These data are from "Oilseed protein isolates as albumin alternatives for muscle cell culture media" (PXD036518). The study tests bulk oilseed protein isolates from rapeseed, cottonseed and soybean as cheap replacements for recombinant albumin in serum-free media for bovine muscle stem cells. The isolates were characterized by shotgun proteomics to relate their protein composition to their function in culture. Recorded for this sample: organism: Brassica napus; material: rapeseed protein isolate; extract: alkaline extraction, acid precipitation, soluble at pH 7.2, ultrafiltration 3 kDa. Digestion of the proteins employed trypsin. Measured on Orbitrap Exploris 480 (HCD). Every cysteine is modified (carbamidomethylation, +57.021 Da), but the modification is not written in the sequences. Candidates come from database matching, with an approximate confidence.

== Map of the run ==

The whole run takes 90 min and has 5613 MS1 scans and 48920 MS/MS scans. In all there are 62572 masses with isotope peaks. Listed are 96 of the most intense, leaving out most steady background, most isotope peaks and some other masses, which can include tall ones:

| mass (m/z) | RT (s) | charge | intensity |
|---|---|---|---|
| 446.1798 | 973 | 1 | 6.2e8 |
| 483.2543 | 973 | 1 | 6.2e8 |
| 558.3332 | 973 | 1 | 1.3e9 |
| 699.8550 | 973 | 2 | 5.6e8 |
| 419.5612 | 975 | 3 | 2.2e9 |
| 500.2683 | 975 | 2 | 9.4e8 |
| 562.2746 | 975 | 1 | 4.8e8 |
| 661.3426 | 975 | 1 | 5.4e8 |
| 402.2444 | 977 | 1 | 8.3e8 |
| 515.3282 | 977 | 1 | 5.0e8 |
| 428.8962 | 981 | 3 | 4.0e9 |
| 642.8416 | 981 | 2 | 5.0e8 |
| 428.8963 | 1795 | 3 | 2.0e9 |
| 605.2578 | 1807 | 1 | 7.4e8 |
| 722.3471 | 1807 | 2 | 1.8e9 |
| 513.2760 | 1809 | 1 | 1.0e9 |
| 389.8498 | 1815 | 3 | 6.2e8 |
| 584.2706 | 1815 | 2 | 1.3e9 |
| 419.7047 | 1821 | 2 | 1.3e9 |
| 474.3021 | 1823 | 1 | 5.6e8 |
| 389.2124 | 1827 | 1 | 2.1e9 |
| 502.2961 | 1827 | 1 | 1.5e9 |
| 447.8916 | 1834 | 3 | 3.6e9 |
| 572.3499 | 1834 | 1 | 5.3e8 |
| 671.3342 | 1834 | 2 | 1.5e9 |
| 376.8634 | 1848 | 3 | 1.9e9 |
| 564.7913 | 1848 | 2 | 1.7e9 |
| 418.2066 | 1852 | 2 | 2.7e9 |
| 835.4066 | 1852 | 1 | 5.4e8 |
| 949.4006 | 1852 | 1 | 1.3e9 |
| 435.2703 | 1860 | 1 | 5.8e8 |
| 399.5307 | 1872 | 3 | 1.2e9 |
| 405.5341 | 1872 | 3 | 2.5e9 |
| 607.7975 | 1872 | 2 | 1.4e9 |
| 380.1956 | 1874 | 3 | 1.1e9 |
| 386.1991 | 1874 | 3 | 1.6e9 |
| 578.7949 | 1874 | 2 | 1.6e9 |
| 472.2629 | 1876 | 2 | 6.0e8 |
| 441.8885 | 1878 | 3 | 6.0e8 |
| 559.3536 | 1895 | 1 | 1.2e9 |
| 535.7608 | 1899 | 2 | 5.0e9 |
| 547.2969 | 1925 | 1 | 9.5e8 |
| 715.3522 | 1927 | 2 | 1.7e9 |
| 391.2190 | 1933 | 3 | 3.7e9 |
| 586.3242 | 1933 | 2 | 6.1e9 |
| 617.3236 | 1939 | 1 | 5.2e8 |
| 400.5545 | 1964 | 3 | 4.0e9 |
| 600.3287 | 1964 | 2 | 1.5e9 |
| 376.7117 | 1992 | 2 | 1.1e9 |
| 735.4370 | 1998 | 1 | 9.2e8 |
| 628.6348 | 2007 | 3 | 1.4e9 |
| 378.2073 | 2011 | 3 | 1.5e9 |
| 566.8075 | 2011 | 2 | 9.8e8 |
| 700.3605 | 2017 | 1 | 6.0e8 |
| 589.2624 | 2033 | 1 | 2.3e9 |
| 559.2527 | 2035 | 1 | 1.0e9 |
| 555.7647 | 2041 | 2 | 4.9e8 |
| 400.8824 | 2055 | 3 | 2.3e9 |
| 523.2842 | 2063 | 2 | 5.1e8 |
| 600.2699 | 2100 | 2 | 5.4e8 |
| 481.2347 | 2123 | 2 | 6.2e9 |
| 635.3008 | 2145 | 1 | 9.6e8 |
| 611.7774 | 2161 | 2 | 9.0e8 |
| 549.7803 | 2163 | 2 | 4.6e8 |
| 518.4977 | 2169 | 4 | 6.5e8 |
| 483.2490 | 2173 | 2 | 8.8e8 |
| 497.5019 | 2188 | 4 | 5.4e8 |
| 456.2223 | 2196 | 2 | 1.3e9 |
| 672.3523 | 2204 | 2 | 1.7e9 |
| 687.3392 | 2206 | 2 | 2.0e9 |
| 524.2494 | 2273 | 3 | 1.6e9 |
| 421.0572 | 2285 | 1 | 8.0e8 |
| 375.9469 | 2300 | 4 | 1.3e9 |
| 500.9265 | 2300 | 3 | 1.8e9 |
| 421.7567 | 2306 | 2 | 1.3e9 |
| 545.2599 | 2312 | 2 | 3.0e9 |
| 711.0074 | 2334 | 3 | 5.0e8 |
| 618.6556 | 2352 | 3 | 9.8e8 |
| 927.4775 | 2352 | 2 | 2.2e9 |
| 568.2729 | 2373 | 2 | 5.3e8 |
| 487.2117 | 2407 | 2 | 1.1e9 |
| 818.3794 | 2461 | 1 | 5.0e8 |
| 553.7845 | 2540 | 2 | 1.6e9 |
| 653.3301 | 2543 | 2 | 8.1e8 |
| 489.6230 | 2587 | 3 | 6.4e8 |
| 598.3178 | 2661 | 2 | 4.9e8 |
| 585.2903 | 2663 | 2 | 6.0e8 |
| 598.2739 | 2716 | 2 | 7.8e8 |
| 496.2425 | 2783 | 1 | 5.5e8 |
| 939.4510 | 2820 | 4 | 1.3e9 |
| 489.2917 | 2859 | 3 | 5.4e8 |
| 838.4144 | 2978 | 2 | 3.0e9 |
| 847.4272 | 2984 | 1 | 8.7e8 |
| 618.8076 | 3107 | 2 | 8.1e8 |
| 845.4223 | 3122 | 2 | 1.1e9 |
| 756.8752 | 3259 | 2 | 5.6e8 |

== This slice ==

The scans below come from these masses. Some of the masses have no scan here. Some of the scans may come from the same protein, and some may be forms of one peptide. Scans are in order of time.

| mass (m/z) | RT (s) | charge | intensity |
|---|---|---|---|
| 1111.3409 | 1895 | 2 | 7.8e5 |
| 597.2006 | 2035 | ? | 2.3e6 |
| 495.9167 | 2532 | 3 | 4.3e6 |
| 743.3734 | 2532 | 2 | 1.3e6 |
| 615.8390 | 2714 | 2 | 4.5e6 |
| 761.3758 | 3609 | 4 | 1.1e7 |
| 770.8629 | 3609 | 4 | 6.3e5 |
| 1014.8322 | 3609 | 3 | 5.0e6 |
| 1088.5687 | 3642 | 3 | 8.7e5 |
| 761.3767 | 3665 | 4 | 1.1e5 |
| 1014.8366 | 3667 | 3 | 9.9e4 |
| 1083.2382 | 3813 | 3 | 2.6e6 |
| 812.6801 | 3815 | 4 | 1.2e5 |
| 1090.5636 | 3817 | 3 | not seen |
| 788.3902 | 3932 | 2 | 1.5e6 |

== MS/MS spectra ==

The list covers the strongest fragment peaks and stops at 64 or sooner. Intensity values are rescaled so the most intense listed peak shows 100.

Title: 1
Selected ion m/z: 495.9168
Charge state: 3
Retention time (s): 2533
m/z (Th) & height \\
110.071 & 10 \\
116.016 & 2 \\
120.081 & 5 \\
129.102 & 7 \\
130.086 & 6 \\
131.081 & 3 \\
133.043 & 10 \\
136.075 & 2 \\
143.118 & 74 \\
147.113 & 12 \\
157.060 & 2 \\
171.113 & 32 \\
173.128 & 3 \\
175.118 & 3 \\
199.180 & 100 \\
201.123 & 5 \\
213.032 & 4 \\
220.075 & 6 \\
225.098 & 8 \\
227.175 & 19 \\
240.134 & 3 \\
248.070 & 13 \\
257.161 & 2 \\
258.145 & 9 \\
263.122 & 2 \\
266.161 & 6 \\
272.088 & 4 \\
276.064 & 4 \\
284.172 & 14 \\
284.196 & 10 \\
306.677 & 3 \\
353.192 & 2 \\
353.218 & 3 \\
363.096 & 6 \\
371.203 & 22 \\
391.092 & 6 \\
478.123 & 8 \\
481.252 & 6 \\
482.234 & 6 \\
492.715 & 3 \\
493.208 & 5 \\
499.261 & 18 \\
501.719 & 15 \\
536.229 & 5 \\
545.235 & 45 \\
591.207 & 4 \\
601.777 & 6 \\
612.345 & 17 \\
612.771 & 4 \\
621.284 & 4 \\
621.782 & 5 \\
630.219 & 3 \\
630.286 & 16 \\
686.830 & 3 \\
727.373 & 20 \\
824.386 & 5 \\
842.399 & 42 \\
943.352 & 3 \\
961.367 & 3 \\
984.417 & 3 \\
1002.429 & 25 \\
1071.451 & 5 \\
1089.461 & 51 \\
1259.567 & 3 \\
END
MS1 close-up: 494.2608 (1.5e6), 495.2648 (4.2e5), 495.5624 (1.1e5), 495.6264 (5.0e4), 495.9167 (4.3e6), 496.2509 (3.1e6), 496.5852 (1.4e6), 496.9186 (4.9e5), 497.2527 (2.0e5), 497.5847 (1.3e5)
Top hit: LLGLSCDDIQSHK
Reliability: very high
Source protein: Peroxiredoxin (DARMORV10_C05P35800.1, A0A816L1W2)
Peak annotations: 199.180 a2 | 143.118 int LG-CO | 1089.461 y9 | 545.235 y9++ | 842.399 y7 | 171.113 int LG | 1002.429 y8 | 371.203 y3 | 727.373 y6 | 227.175 b2 | 499.261 y4 | 612.345 y5 | 630.286 y11++ | 501.719 y8++ | 284.172 y2 | 248.070 int SC | 147.113 y1 | 110.071 imm H | 284.196 b3 | 133.043 imm C(cam) | 258.145 int GLS | 478.123 int SCDD | 225.098 int SH | 129.102 y1-H2O | 363.096 int SCD | 481.252 y4-H2O | 220.075 int SC-CO | 601.777 y10++ | 130.086 y1-NH3 | 482.234 y4-NH3 | 266.161 y2-H2O | 391.092 int CDD | 1071.451 y9-H2O | 536.229 y9-H2O++ | 824.386 y7-H2O | 493.208 y8-NH3++ | 621.782 y11-H2O++ isotope | 201.123 int LS | 621.284 y11-H2O++ | 276.064 int CD | 984.417 y8-H2O | 173.128 int LS-CO | 240.134 int GLS-H2O | 686.830 y12++ | 492.715 y8-H2O++ | 306.677 y5++ | 1259.567 y11 | 353.192 y3-H2O

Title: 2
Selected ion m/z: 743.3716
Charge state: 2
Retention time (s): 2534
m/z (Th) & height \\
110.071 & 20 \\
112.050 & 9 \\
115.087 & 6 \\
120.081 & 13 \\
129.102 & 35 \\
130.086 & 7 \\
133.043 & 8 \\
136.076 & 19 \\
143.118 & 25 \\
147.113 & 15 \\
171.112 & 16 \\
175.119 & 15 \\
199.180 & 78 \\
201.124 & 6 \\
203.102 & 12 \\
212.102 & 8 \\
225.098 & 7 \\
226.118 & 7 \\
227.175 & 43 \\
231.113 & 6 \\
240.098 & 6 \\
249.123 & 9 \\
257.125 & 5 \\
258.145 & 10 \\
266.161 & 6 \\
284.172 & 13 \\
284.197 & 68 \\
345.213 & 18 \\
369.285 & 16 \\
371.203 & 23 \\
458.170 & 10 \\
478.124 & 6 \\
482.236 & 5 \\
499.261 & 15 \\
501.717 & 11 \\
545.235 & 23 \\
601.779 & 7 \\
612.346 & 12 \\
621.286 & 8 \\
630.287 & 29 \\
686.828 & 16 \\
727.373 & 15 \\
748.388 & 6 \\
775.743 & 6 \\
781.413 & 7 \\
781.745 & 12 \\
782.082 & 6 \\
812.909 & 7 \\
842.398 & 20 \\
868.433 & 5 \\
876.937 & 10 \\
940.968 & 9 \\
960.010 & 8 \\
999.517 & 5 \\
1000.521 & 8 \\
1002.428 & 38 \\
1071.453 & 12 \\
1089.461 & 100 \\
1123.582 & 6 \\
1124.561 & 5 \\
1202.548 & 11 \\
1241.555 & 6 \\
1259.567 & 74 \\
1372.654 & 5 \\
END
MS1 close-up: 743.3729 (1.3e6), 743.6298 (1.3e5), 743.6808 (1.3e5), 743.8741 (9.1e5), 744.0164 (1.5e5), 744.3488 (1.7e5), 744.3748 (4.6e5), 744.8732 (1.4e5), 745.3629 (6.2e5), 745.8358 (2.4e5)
Same neutral mass as scan 1, in a different charge state and at about the same time. Recurring here: that scan's y8, y8++, y9, y9++, y10++, y11, y11++ and y12++.
Top hit: LLGLSCDDIQSHK
Reliability: very high
Source protein: Peroxiredoxin (DARMORV10_C05P35800.1, A0A816L1W2)
Peak annotations: 1089.461 y9 | 199.180 a2 | 1259.567 y11 | 284.197 b3 | 227.175 b2 | 1002.428 y8 | 129.102 y1-H2O | 630.287 y11++ | 143.118 int LG-CO | 371.203 y3 | 545.235 y9++ | 110.071 imm H | 842.398 y7 | 686.828 y12++ | 171.112 int LG | 147.113 y1 | 499.261 y4 | 727.373 y6 | 284.172 y2 | 612.346 y5 | 1071.453 y9-H2O | 501.717 y8++ | 1202.548 y10 | 258.145 int GLS | 133.043 imm C(cam) | 621.286 y11-H2O++ | 130.086 y1-NH3 | 601.779 y10++ | 225.098 int SH | 1241.555 y11-H2O | 201.124 int LS | 266.161 y2-H2O | 478.124 int SCDD | 1372.654 y12 | 482.236 y4-NH3

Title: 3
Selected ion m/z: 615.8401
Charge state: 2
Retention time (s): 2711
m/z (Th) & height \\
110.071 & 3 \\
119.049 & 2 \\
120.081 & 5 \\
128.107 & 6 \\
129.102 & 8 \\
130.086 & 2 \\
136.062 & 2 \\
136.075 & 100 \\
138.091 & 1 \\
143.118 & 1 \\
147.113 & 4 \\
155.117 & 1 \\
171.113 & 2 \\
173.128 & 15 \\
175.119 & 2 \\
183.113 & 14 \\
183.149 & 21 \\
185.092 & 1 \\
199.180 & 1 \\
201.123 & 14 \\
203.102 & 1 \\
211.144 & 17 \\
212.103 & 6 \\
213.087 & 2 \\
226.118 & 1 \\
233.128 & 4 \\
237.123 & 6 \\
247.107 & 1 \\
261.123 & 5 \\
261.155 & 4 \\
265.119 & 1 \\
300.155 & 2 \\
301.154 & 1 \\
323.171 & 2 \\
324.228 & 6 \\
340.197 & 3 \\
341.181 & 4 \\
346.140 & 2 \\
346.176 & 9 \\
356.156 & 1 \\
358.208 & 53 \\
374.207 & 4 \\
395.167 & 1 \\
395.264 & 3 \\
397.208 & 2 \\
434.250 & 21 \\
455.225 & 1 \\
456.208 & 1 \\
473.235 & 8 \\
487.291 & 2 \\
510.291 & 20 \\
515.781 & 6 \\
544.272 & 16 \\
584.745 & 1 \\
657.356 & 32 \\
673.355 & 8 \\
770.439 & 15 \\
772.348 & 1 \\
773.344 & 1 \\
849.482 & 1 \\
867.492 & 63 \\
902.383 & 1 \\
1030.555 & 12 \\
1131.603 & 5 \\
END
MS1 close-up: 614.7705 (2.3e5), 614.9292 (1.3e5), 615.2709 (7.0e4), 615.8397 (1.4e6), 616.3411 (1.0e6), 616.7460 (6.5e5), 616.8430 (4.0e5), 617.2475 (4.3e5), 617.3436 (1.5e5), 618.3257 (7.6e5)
Top hit: VTYPIIADPNK
Reliability: very high
Source protein: Peroxiredoxin (DARMORV10_C05P35800.1, A0A816L1W2)
Peak annotations: 136.075 imm Y | 867.492 y8 | 358.208 y3 | 657.356 y6 | 434.250 y8++ | 183.149 int PI-CO | 510.291 int PIIAD | 211.144 int PI | 544.272 y5 | 173.128 a2 | 770.439 y7 | 183.113 b2-H2O | 201.123 b2 | 1030.555 y9 | 346.176 b3-H2O | 129.102 y1-H2O | 473.235 y4 | 212.103 int PN | 515.781 y9++ | 324.228 int PII | 237.123 int TY-CO | 1131.603 y10 | 261.123 int YP | 147.113 y1 | 233.128 int YP-CO | 261.155 y2 | 341.181 y3-NH3 | 374.207 int YPI | 395.264 int PIIA | 340.197 y3-H2O | 300.155 int IAD | 487.291 int YPII | 213.087 int DP | 130.086 y1-NH3 | 397.208 int IADP | 185.092 int DP-CO | 456.208 y4-NH3 | 455.225 y4-H2O | 247.107 int TY-H2O | 265.119 int TY | 849.482 y8-H2O

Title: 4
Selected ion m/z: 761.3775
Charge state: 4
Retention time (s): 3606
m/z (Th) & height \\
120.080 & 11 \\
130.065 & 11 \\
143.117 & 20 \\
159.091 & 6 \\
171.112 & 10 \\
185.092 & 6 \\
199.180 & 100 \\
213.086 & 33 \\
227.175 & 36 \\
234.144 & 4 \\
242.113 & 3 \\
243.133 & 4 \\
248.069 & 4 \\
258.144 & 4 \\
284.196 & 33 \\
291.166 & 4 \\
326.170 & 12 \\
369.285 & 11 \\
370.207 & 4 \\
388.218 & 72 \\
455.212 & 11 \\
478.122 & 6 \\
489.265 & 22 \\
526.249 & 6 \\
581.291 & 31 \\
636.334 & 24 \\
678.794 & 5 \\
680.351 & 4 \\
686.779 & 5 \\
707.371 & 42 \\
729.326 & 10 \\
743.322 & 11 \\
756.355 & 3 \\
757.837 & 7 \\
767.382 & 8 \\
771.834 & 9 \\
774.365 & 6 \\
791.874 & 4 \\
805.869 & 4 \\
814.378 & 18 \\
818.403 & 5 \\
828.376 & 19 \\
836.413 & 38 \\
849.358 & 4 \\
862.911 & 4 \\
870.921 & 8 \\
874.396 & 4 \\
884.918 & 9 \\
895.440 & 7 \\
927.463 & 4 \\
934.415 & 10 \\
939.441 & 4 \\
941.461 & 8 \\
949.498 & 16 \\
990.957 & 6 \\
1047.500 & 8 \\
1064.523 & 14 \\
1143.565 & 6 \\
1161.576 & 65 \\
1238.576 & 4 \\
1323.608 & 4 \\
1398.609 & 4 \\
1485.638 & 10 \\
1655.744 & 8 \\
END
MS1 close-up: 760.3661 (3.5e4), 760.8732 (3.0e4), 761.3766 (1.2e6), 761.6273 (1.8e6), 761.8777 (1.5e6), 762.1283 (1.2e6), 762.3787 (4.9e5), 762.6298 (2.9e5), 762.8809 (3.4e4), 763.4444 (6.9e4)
Relative to scan 2, the neutral mass is about 1556.75 Da heavier. Shared peaks include scan 2's b2 and b3. Shifted by that mass, divided by the ion's charge: scan 2's y9++ to 1323.608 (y23++ here).
Top hit: LLGLSCDDIQSHKDWIPDIEAFTPGSK
Reliability: very high
Source protein: Peroxiredoxin (DARMORV10_C05P35800.1, A0A816L1W2)
Peak annotations: 199.180 a2 | 388.218 y4 | 1161.576 y11 | 707.371 y7 | 836.413 y8 | 227.175 b2 | 213.086 int PD | 284.196 b3 | 581.291 y11++ | 636.334 y6 | 489.265 y5 | 143.117 int LG-CO | 949.498 y9 | 1064.523 y10 | 326.170 int IPD | 455.212 int PDIE | 120.080 imm F | 171.112 int LG | 884.918 b15++ | 941.461 b16++ | 1047.500 b18++ | 1143.565 y11-H2O | 185.092 int PD-CO | 478.122 int SCDD | 159.091 imm W | 526.249 int PDIEA | 818.403 y8-H2O | 258.144 int GLS | 874.396 b8 | 248.069 int SC | 234.144 y2 | 370.207 y4-H2O | 243.133 int IE | 291.166 y3 | 1323.608 y23++ | 791.874 b14++ | 939.441 y25+++ | 242.113 int PGS

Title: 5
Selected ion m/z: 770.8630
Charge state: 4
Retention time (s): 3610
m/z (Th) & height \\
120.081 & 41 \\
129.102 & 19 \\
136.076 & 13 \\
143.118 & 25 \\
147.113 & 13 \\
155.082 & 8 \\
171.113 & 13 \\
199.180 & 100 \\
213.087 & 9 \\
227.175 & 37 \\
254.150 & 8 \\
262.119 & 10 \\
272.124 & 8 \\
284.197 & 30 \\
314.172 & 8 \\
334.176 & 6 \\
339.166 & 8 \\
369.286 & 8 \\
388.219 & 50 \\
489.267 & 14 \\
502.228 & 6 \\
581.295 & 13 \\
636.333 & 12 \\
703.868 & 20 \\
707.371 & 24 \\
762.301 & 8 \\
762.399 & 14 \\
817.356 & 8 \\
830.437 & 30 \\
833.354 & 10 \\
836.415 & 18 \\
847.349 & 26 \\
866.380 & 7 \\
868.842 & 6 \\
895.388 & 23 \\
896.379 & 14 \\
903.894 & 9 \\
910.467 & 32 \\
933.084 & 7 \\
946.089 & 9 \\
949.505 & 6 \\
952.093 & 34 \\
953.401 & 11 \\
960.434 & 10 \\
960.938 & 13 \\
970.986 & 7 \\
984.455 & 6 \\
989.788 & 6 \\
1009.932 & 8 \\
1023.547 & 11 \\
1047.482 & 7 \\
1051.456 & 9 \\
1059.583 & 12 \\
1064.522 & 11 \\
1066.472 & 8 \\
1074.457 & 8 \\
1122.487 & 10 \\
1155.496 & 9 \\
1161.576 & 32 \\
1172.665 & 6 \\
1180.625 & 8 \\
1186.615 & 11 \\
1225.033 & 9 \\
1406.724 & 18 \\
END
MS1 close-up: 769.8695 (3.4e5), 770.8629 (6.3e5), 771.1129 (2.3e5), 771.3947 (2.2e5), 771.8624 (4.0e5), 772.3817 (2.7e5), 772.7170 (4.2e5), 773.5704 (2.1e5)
Compared with scan 4, this peptide measures about 37.94 Da heavier. Shared peaks include scan 4's y5, y6, y7, y8, y9, y10, y11 and y11++. Shifted by that mass, divided by the ion's charge: scan 4's b15++ to 903.894, b16++ to 960.434, b18++ to 1066.472, y25+++ to 952.093.
Top hit: LLGLSCDDIQSHKDWIPDIEAFTPGSK with a calcium ion in place of two protons (+37.947 Da); the site is not settled
Reliability: high
Source protein: Peroxiredoxin (DARMORV10_C05P35800.1, A0A816L1W2)
Peak annotations: 199.180 a2 | 388.219 y4 | 120.081 imm F | 227.175 b2 | 952.093 y25+++ | 1161.576 y11 | 284.197 b3 | 143.118 int LG-CO | 707.371 y7 | 895.388 y23+++ | 129.102 y1-H2O | 836.415 y8 | 489.267 y5 | 581.295 y11++ | 960.938 b16++ isotope | 147.113 y1 | 171.113 int LG | 636.333 y6 | 1064.522 y10 | 960.434 b16++ | 213.087 int PD | 903.894 b15++ | 314.172 int IEA | 1066.472 b18++ | 155.082 int PG | 1047.482 y18++ | 866.380 y22+++ | 933.084 y24+++ | 949.505 y9 | 989.788 y26+++

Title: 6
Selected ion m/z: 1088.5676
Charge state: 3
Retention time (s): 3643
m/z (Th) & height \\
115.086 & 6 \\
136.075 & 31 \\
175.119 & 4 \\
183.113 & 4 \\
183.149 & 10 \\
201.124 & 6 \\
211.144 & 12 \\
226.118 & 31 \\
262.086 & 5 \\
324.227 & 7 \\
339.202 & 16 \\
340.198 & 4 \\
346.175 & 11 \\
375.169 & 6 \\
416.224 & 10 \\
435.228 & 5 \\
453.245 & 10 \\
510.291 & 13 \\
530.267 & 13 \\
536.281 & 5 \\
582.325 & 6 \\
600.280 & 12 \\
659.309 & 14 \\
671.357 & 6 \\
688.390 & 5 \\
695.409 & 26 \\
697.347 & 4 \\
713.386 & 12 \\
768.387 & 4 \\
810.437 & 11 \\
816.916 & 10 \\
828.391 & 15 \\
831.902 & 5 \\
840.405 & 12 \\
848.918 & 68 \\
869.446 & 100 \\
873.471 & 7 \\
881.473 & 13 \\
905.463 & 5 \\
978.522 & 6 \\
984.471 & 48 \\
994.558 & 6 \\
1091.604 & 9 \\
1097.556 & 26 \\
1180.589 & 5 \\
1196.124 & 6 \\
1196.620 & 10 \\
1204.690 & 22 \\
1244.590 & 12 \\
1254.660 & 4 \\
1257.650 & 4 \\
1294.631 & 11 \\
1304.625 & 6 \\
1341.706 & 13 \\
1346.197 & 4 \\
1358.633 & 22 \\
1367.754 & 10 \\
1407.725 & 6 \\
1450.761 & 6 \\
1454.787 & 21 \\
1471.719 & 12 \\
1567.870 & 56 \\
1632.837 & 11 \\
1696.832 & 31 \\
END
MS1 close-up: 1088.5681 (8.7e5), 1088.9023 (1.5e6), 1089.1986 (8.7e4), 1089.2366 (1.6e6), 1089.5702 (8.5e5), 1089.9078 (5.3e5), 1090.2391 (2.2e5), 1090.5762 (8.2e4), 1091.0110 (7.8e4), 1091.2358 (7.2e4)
Top hit: VTYPIIADPNKEIIPQLNM(ox)IDPIENGPSR
Reliability: very high
Source protein: Peroxiredoxin (DARMORV10_C05P35800.1, A0A816L1W2)
Peak annotations: 869.446 y8 | 848.918 y15++ | 1567.870 b14 | 984.471 y9 | 1696.832 y15 | 136.075 imm Y | 226.118 int PQ | 1097.556 y10 | 695.409 int PNKEII | 1358.633 y12 | 1454.787 b13 | 339.202 int IPQ | 659.309 y6 | 530.267 y5 | 1341.706 b12 | 510.291 int PIIAD | 600.280 int PQLNM(ox) | 1471.719 y13 | 840.405 y15-NH3++ | 1244.590 y11 | 211.144 int PI | 346.175 b3-H2O | 1632.837 y15-CH4SO | 1294.631 y12-CH4SO | 1196.620 y21++ isotope | 816.916 y15-CH4SO++ | 416.224 y4 | 183.149 int PI-CO | 453.245 int PQLN | 873.471 b8 | 324.227 int PII | 1407.725 y13-CH4SO | 201.124 b2 | 1450.761 y26++ | 375.169 int LNM(ox) | 1196.124 y21++ | 671.357 b12++ | 582.325 int PNKEI | 1180.589 y11-CH4SO | 905.463 y16++ | 435.228 y8++ | 262.086 int NM(ox) | 340.198 int PNK | 183.113 b2-H2O | 175.119 y1

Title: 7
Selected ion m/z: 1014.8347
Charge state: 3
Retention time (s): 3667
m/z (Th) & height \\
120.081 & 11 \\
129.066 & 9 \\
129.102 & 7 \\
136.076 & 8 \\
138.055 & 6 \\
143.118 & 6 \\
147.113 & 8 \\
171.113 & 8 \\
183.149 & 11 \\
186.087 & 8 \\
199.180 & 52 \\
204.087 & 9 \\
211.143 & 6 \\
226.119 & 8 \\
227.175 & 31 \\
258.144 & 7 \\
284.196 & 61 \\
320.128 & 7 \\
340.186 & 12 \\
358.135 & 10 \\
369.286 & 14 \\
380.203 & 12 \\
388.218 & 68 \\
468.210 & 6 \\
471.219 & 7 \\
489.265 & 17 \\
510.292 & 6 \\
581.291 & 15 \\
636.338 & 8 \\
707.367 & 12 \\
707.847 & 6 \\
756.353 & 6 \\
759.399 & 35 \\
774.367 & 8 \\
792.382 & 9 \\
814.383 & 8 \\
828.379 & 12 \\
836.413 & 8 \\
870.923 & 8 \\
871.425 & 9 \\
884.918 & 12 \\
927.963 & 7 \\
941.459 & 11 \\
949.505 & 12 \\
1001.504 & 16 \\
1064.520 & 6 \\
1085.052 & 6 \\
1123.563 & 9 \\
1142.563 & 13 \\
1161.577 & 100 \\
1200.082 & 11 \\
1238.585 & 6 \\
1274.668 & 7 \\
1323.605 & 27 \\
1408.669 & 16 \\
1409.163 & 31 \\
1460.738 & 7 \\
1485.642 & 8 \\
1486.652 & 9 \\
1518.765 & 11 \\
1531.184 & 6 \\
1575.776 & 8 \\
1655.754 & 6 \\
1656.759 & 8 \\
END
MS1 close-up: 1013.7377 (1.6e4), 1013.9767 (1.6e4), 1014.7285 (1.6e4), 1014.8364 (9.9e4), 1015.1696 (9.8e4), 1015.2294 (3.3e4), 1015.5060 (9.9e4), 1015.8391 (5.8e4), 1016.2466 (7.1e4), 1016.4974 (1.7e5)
Same neutral mass as scan 4, in a different charge state. Recurring here: scan 4's y6, y7, y8, y9, y10, y11, y11++ and y23++.
Top hit: LLGLSCDDIQSHKDWIPDIEAFTPGSK
Reliability: very high
Source protein: Peroxiredoxin (DARMORV10_C05P35800.1, A0A816L1W2)
Peak annotations: 1161.577 y11 | 388.218 y4 | 284.196 b3 | 199.180 a2 | 1409.163 y25++ isotope | 227.175 b2 | 1323.605 y23++ | 489.265 y5 | 1408.669 y25++ | 581.291 y11++ | 1142.563 y20++ | 949.505 y9 | 707.367 y7 | 884.918 b15++ | 941.459 b16++ | 183.149 int IP-CO | 1200.082 y21++ | 120.081 imm F | 636.338 y6 | 836.413 y8 | 147.113 y1 | 1575.776 y14 | 171.113 int LG | 129.102 y1-H2O | 1274.668 y12 | 1460.738 y13 | 258.144 int GLS | 143.118 int LG-CO | 1085.052 y19++ | 1064.520 y10 | 211.143 int IP

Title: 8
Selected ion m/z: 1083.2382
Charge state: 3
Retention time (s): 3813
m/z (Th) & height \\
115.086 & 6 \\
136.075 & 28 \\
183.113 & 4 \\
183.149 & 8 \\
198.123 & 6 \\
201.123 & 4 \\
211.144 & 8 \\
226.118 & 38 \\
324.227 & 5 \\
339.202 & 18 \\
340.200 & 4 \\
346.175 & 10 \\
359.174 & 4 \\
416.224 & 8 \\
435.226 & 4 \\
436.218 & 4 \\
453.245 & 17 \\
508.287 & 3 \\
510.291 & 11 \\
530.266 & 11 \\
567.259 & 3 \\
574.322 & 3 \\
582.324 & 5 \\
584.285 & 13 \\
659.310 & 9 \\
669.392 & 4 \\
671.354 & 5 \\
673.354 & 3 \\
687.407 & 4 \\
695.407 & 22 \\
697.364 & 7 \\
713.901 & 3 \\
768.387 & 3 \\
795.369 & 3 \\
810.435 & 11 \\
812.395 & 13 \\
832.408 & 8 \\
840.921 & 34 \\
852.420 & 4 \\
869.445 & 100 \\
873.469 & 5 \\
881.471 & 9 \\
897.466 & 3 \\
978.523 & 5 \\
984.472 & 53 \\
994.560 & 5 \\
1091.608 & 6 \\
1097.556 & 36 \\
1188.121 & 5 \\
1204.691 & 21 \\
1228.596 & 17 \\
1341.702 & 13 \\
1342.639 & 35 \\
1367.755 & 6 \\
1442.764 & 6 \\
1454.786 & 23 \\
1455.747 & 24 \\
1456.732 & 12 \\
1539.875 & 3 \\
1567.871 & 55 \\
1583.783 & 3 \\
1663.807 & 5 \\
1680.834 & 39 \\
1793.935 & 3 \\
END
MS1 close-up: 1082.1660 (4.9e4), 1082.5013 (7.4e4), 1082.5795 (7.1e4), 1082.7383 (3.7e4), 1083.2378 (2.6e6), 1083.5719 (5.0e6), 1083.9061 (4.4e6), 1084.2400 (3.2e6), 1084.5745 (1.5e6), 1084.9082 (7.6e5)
Compared with scan 6, the neutral mass is about 15.99 Da lighter. Shared peaks include scan 6's b14, y4, y5, y6, y8, y8++, y9 and y10. Moved by the same mass, divided by the ion's charge: that scan's y11 to 1228.596, y12 to 1342.639, y15 to 1680.834, y15++ to 840.921, y16++ to 897.466.
Top hit: VTYPIIADPNKEIIPQLNMIDPIENGPSR
Reliability: very high
Source protein: Peroxiredoxin (DARMORV10_C05P35800.1, A0A816L1W2)
Peak annotations: 869.445 y8 | 1567.871 b14 | 984.472 y9 | 1680.834 y15 | 226.118 int PQ | 1097.556 y10 | 1342.639 y12 | 840.921 y15++ | 136.075 imm Y | 1454.786 b13 | 695.407 int PNKEII | 339.202 int IPQ | 1228.596 y11 | 453.245 int PQLN | 1341.702 b12 | 584.285 int PQLNM | 530.266 y5 | 510.291 int PIIAD | 346.175 b3-H2O | 659.310 y6 | 832.408 y15-NH3++ | 211.144 int PI | 183.149 int PI-CO | 416.224 y4 | 697.364 int PQLNMI | 198.123 int PQ-CO | 1442.764 y26++ | 1188.121 y21++ | 324.227 int PII | 582.324 int PNKEI | 671.354 b12++ | 873.469 b8 | 1663.807 y15-NH3 | 435.226 y8++ | 201.123 b2 | 340.200 int PNK | 669.392 b6-H2O | 183.113 b2-H2O | 687.407 b6 | 852.420 y8-NH3 | 359.174 int LNM | 574.322 b5 | 1539.875 a14 | 1583.783 y14 | 897.466 y16++

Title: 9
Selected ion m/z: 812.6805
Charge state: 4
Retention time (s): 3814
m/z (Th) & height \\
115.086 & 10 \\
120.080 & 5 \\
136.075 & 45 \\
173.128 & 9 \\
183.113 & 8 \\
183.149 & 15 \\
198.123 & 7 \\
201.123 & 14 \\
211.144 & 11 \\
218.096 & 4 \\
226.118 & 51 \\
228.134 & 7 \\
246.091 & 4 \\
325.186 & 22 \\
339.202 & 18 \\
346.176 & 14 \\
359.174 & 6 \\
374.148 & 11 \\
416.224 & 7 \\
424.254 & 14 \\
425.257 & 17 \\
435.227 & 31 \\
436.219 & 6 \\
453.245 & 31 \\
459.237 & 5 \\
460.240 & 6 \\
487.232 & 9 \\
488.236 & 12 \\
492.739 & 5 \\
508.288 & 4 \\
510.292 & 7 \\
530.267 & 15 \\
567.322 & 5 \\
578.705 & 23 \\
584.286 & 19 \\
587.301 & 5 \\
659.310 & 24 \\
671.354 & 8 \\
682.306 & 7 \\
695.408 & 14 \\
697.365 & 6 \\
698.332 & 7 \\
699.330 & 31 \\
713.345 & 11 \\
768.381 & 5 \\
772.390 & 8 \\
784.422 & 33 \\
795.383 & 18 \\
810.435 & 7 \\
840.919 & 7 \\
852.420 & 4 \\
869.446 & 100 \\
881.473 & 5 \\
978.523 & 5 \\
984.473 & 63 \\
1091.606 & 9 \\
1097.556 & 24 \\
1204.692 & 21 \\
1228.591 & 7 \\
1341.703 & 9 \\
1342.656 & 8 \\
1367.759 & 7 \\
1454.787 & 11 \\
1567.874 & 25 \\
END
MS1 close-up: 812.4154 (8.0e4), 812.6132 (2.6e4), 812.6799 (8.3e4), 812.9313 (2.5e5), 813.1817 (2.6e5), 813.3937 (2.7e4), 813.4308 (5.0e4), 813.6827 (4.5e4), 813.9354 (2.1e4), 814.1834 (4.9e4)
Same neutral mass as scan 8, in a different charge state and at about the same time. Recurring here: scan 8's y5, y6, y8, y8++, y9, y10, y11 and y15++.
Top hit: VTYPIIADPNKEIIPQLNMIDPIENGPSR
Reliability: high
Source protein: Peroxiredoxin (DARMORV10_C05P35800.1, A0A816L1W2)
Peak annotations: 869.446 y8 | 984.473 y9 | 226.118 int PQ | 136.075 imm Y | 435.227 y8++ | 453.245 int PQLN | 1567.874 b14 | 659.310 y6 | 1097.556 y10 | 584.286 int PQLNM | 339.202 int IPQ | 183.149 int PI-CO | 530.267 y5 | 695.408 int PNKEII | 346.176 b3-H2O | 201.123 b2 | 1454.787 b13 | 211.144 int PI | 1341.703 b12 | 487.232 int QLNM | 173.128 a2 | 671.354 b12++ | 183.113 b2-H2O | 772.390 y7 | 416.224 y4 | 510.292 int PIIAD | 228.134 int LN | 198.123 int PQ-CO | 1228.591 y11 | 840.919 y15++ | 697.365 int PQLNMI | 359.174 int LNM | 492.739 y9++ | 218.096 int NM-CO | 246.091 int NM | 852.420 y8-NH3

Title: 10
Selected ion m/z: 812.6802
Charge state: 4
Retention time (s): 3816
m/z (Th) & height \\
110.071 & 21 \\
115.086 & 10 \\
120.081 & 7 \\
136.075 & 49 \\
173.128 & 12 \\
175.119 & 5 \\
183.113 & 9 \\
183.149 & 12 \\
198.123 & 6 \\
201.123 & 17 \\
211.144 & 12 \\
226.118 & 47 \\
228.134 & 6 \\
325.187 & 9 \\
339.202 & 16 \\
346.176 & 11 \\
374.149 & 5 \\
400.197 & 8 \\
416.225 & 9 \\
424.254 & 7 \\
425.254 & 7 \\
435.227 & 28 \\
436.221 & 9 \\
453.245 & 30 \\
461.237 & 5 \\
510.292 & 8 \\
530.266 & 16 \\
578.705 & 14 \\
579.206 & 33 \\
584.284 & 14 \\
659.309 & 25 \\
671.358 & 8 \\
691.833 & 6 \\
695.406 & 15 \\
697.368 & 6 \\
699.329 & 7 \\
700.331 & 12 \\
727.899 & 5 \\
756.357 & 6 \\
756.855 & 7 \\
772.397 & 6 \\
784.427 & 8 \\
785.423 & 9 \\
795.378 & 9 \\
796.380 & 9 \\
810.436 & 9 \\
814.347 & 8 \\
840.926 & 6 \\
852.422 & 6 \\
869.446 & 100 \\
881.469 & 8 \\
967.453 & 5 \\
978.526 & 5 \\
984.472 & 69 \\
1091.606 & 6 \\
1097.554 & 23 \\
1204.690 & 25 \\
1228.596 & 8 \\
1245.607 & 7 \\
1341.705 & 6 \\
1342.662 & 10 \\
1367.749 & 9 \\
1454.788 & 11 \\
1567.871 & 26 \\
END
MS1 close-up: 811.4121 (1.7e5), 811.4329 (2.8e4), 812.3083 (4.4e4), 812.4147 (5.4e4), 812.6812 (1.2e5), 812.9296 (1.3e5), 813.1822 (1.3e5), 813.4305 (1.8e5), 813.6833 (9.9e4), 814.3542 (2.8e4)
The same neutral mass as scan 8, at another charge and at about the same time. Recurring here: scan 8's y5, y6, y8, y8++, y9, y10, y11 and y15++.
Top hit: VTYPIIADPNKEIIPQLNMIDPIENGPSR
Reliability: very high
Source protein: Peroxiredoxin (DARMORV10_C05P35800.1, A0A816L1W2)
Peak annotations: 869.446 y8 | 984.472 y9 | 136.075 imm Y | 226.118 int PQ | 453.245 int PQLN | 435.227 y8++ | 1567.871 b14 | 659.309 y6 | 1097.554 y10 | 201.123 b2 | 530.266 y5 | 339.202 int IPQ | 695.406 int PNKEII | 584.284 int PQLNM | 211.144 int PI | 183.149 int PI-CO | 173.128 a2 | 1454.788 b13 | 346.176 b3-H2O | 416.225 y4 | 183.113 b2-H2O | 1228.596 y11 | 510.292 int PIIAD | 671.358 b12++ | 198.123 int PQ-CO | 697.368 int PQLNMI | 228.134 int LN | 1341.705 b12 | 852.422 y8-NH3 | 772.397 y7 | 840.926 y15++ | 727.899 b13++ | 461.237 b4 | 175.119 y1 | 967.453 y9-NH3

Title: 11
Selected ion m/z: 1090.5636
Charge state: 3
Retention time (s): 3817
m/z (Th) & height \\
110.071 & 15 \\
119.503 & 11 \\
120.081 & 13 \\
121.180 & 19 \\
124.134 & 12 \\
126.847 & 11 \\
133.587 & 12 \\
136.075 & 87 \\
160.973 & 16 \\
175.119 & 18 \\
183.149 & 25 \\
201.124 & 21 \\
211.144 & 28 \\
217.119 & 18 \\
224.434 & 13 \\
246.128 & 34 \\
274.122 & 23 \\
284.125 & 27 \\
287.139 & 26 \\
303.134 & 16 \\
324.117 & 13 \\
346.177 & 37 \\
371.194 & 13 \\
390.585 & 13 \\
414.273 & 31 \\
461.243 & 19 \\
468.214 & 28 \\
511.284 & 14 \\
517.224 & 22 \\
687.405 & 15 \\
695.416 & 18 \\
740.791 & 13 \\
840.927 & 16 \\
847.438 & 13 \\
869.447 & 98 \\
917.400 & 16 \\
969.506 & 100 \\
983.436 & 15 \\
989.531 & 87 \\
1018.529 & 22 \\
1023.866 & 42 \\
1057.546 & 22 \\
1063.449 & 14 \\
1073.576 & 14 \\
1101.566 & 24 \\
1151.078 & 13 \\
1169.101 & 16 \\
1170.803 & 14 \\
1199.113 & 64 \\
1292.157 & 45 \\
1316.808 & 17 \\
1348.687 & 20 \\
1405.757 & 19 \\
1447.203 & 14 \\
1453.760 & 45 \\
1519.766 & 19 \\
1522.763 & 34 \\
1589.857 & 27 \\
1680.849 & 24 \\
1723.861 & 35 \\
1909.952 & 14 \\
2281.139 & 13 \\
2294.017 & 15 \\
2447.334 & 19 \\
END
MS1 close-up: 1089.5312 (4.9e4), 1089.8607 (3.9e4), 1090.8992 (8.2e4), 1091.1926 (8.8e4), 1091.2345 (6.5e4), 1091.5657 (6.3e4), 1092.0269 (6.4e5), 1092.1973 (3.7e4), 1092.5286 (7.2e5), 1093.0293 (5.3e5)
Top hit: VTYPIIADPNKEIIPQLNMIDPIENGPSR with a sodium ion in place of a proton (+21.982 Da) (unlocalised)
Reliability: low
Source protein: Peroxiredoxin (DARMORV10_C05P35800.1, A0A816L1W2), if the peptide is right
Peak annotations: 969.506 y26+++ | 869.447 y8 | 136.075 imm Y | 1199.113 y21++ | 1453.760 y26++ | 1292.157 y23++ | 1023.866 y27+++ | 346.177 b3-H2O | 284.125 int ADP | 1589.857 b14 | 1680.849 y15 | 1057.546 y28+++ | 201.124 b2 | 1348.687 y24++ | 461.243 b4 | 175.119 y1 | 840.927 y15++ | 687.405 b6

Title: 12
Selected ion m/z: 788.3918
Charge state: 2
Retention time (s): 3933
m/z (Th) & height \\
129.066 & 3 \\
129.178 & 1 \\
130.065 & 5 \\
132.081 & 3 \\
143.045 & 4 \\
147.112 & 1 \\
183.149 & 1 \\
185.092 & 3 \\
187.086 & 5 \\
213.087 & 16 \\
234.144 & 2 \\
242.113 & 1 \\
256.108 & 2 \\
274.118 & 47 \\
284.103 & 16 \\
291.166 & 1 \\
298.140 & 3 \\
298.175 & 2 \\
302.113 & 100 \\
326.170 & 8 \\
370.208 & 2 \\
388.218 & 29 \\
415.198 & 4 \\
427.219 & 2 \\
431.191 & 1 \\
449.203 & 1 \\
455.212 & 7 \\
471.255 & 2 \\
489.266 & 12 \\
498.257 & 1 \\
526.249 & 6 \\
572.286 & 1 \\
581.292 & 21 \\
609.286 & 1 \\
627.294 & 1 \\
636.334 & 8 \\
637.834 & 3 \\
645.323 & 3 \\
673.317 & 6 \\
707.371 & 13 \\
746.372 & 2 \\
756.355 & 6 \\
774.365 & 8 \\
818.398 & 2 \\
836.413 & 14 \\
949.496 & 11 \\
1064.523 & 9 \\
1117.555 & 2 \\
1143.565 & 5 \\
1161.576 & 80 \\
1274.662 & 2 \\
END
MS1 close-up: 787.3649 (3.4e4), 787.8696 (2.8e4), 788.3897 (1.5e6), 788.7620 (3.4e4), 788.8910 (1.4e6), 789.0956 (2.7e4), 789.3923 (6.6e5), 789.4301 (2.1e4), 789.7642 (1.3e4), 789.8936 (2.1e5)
Against scan 4, this peptide measures about 1466.71 Da lighter. The peaks in common include scan 4's y5, y6, y7, y8, y9, y10, y11 and y11++.
Top hit: DWIPDIEAFTPGSK
Reliability: very high
Source protein: Peroxiredoxin (DARMORV10_C05P35800.1, A0A816L1W2)
Peak annotations: 302.113 b2 | 1161.576 y11 | 274.118 a2 | 388.218 y4 | 581.292 y11++ | 213.087 int PD | 284.103 b2-H2O | 836.413 y8 | 707.371 y7 | 489.266 y5 | 949.496 y9 | 1064.523 y10 | 326.170 int IPD | 636.334 y6 | 455.212 int PDIE | 526.249 int PDIEA | 673.317 int PDIEAF | 1143.565 y11-H2O | 415.198 b3 | 185.092 int PD-CO | 637.834 y12++ | 1274.662 y12 | 370.208 y4-H2O | 818.398 y8-H2O | 471.255 y5-H2O | 234.144 y2 | 449.203 int EAFT | 147.112 y1 | 572.286 y11-H2O++ | 242.113 int PGS | 291.166 y3

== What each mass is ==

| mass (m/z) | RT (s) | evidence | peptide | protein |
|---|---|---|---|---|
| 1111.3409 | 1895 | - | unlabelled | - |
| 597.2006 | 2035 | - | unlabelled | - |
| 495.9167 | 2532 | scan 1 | LLGLSCDDIQSHK | Peroxiredoxin (A0A816L1W2) |
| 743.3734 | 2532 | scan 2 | LLGLSCDDIQSHK | Peroxiredoxin (A0A816L1W2) |
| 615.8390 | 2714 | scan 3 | VTYPIIADPNK | Peroxiredoxin (A0A816L1W2) |
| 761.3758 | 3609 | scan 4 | LLGLSCDDIQSHKDWIPDIEAFTPGSK | Peroxiredoxin (A0A816L1W2) |
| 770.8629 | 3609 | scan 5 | LLGLSCDDIQSHKDWIPDIEAFTPGSK with a calcium ion in place of two protons (+37.947 Da); the site is not settled | Peroxiredoxin (A0A816L1W2) |
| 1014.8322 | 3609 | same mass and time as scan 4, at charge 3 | LLGLSCDDIQSHKDWIPDIEAFTPGSK | Peroxiredoxin (A0A816L1W2) |
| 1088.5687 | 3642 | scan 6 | VTYPIIADPNKEIIPQLNM(ox)IDPIENGPSR | Peroxiredoxin (A0A816L1W2) |
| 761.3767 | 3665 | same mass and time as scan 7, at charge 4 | LLGLSCDDIQSHKDWIPDIEAFTPGSK | Peroxiredoxin (A0A816L1W2) |
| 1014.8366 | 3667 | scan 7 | LLGLSCDDIQSHKDWIPDIEAFTPGSK | Peroxiredoxin (A0A816L1W2) |
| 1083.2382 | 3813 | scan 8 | VTYPIIADPNKEIIPQLNMIDPIENGPSR | Peroxiredoxin (A0A816L1W2) |
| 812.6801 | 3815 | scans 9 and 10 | VTYPIIADPNKEIIPQLNMIDPIENGPSR | Peroxiredoxin (A0A816L1W2) |
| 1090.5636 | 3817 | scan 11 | VTYPIIADPNKEIIPQLNMIDPIENGPSR with a sodium ion in place of a proton (+21.982 Da) (unlocalised) (only a guess) | Peroxiredoxin (A0A816L1W2), if the peptide is right |
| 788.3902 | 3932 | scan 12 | DWIPDIEAFTPGSK | Peroxiredoxin (A0A816L1W2) |

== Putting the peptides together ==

- Scans 1, 2, 3, 4, 5, 6, 7, 8, 9, 10 and 12: 5 peptides of Peroxiredoxin (DARMORV10_C05P35800.1, A0A816L1W2). These scans cover residues 67-122 of its 216 residues. Scan 11 may belong here too.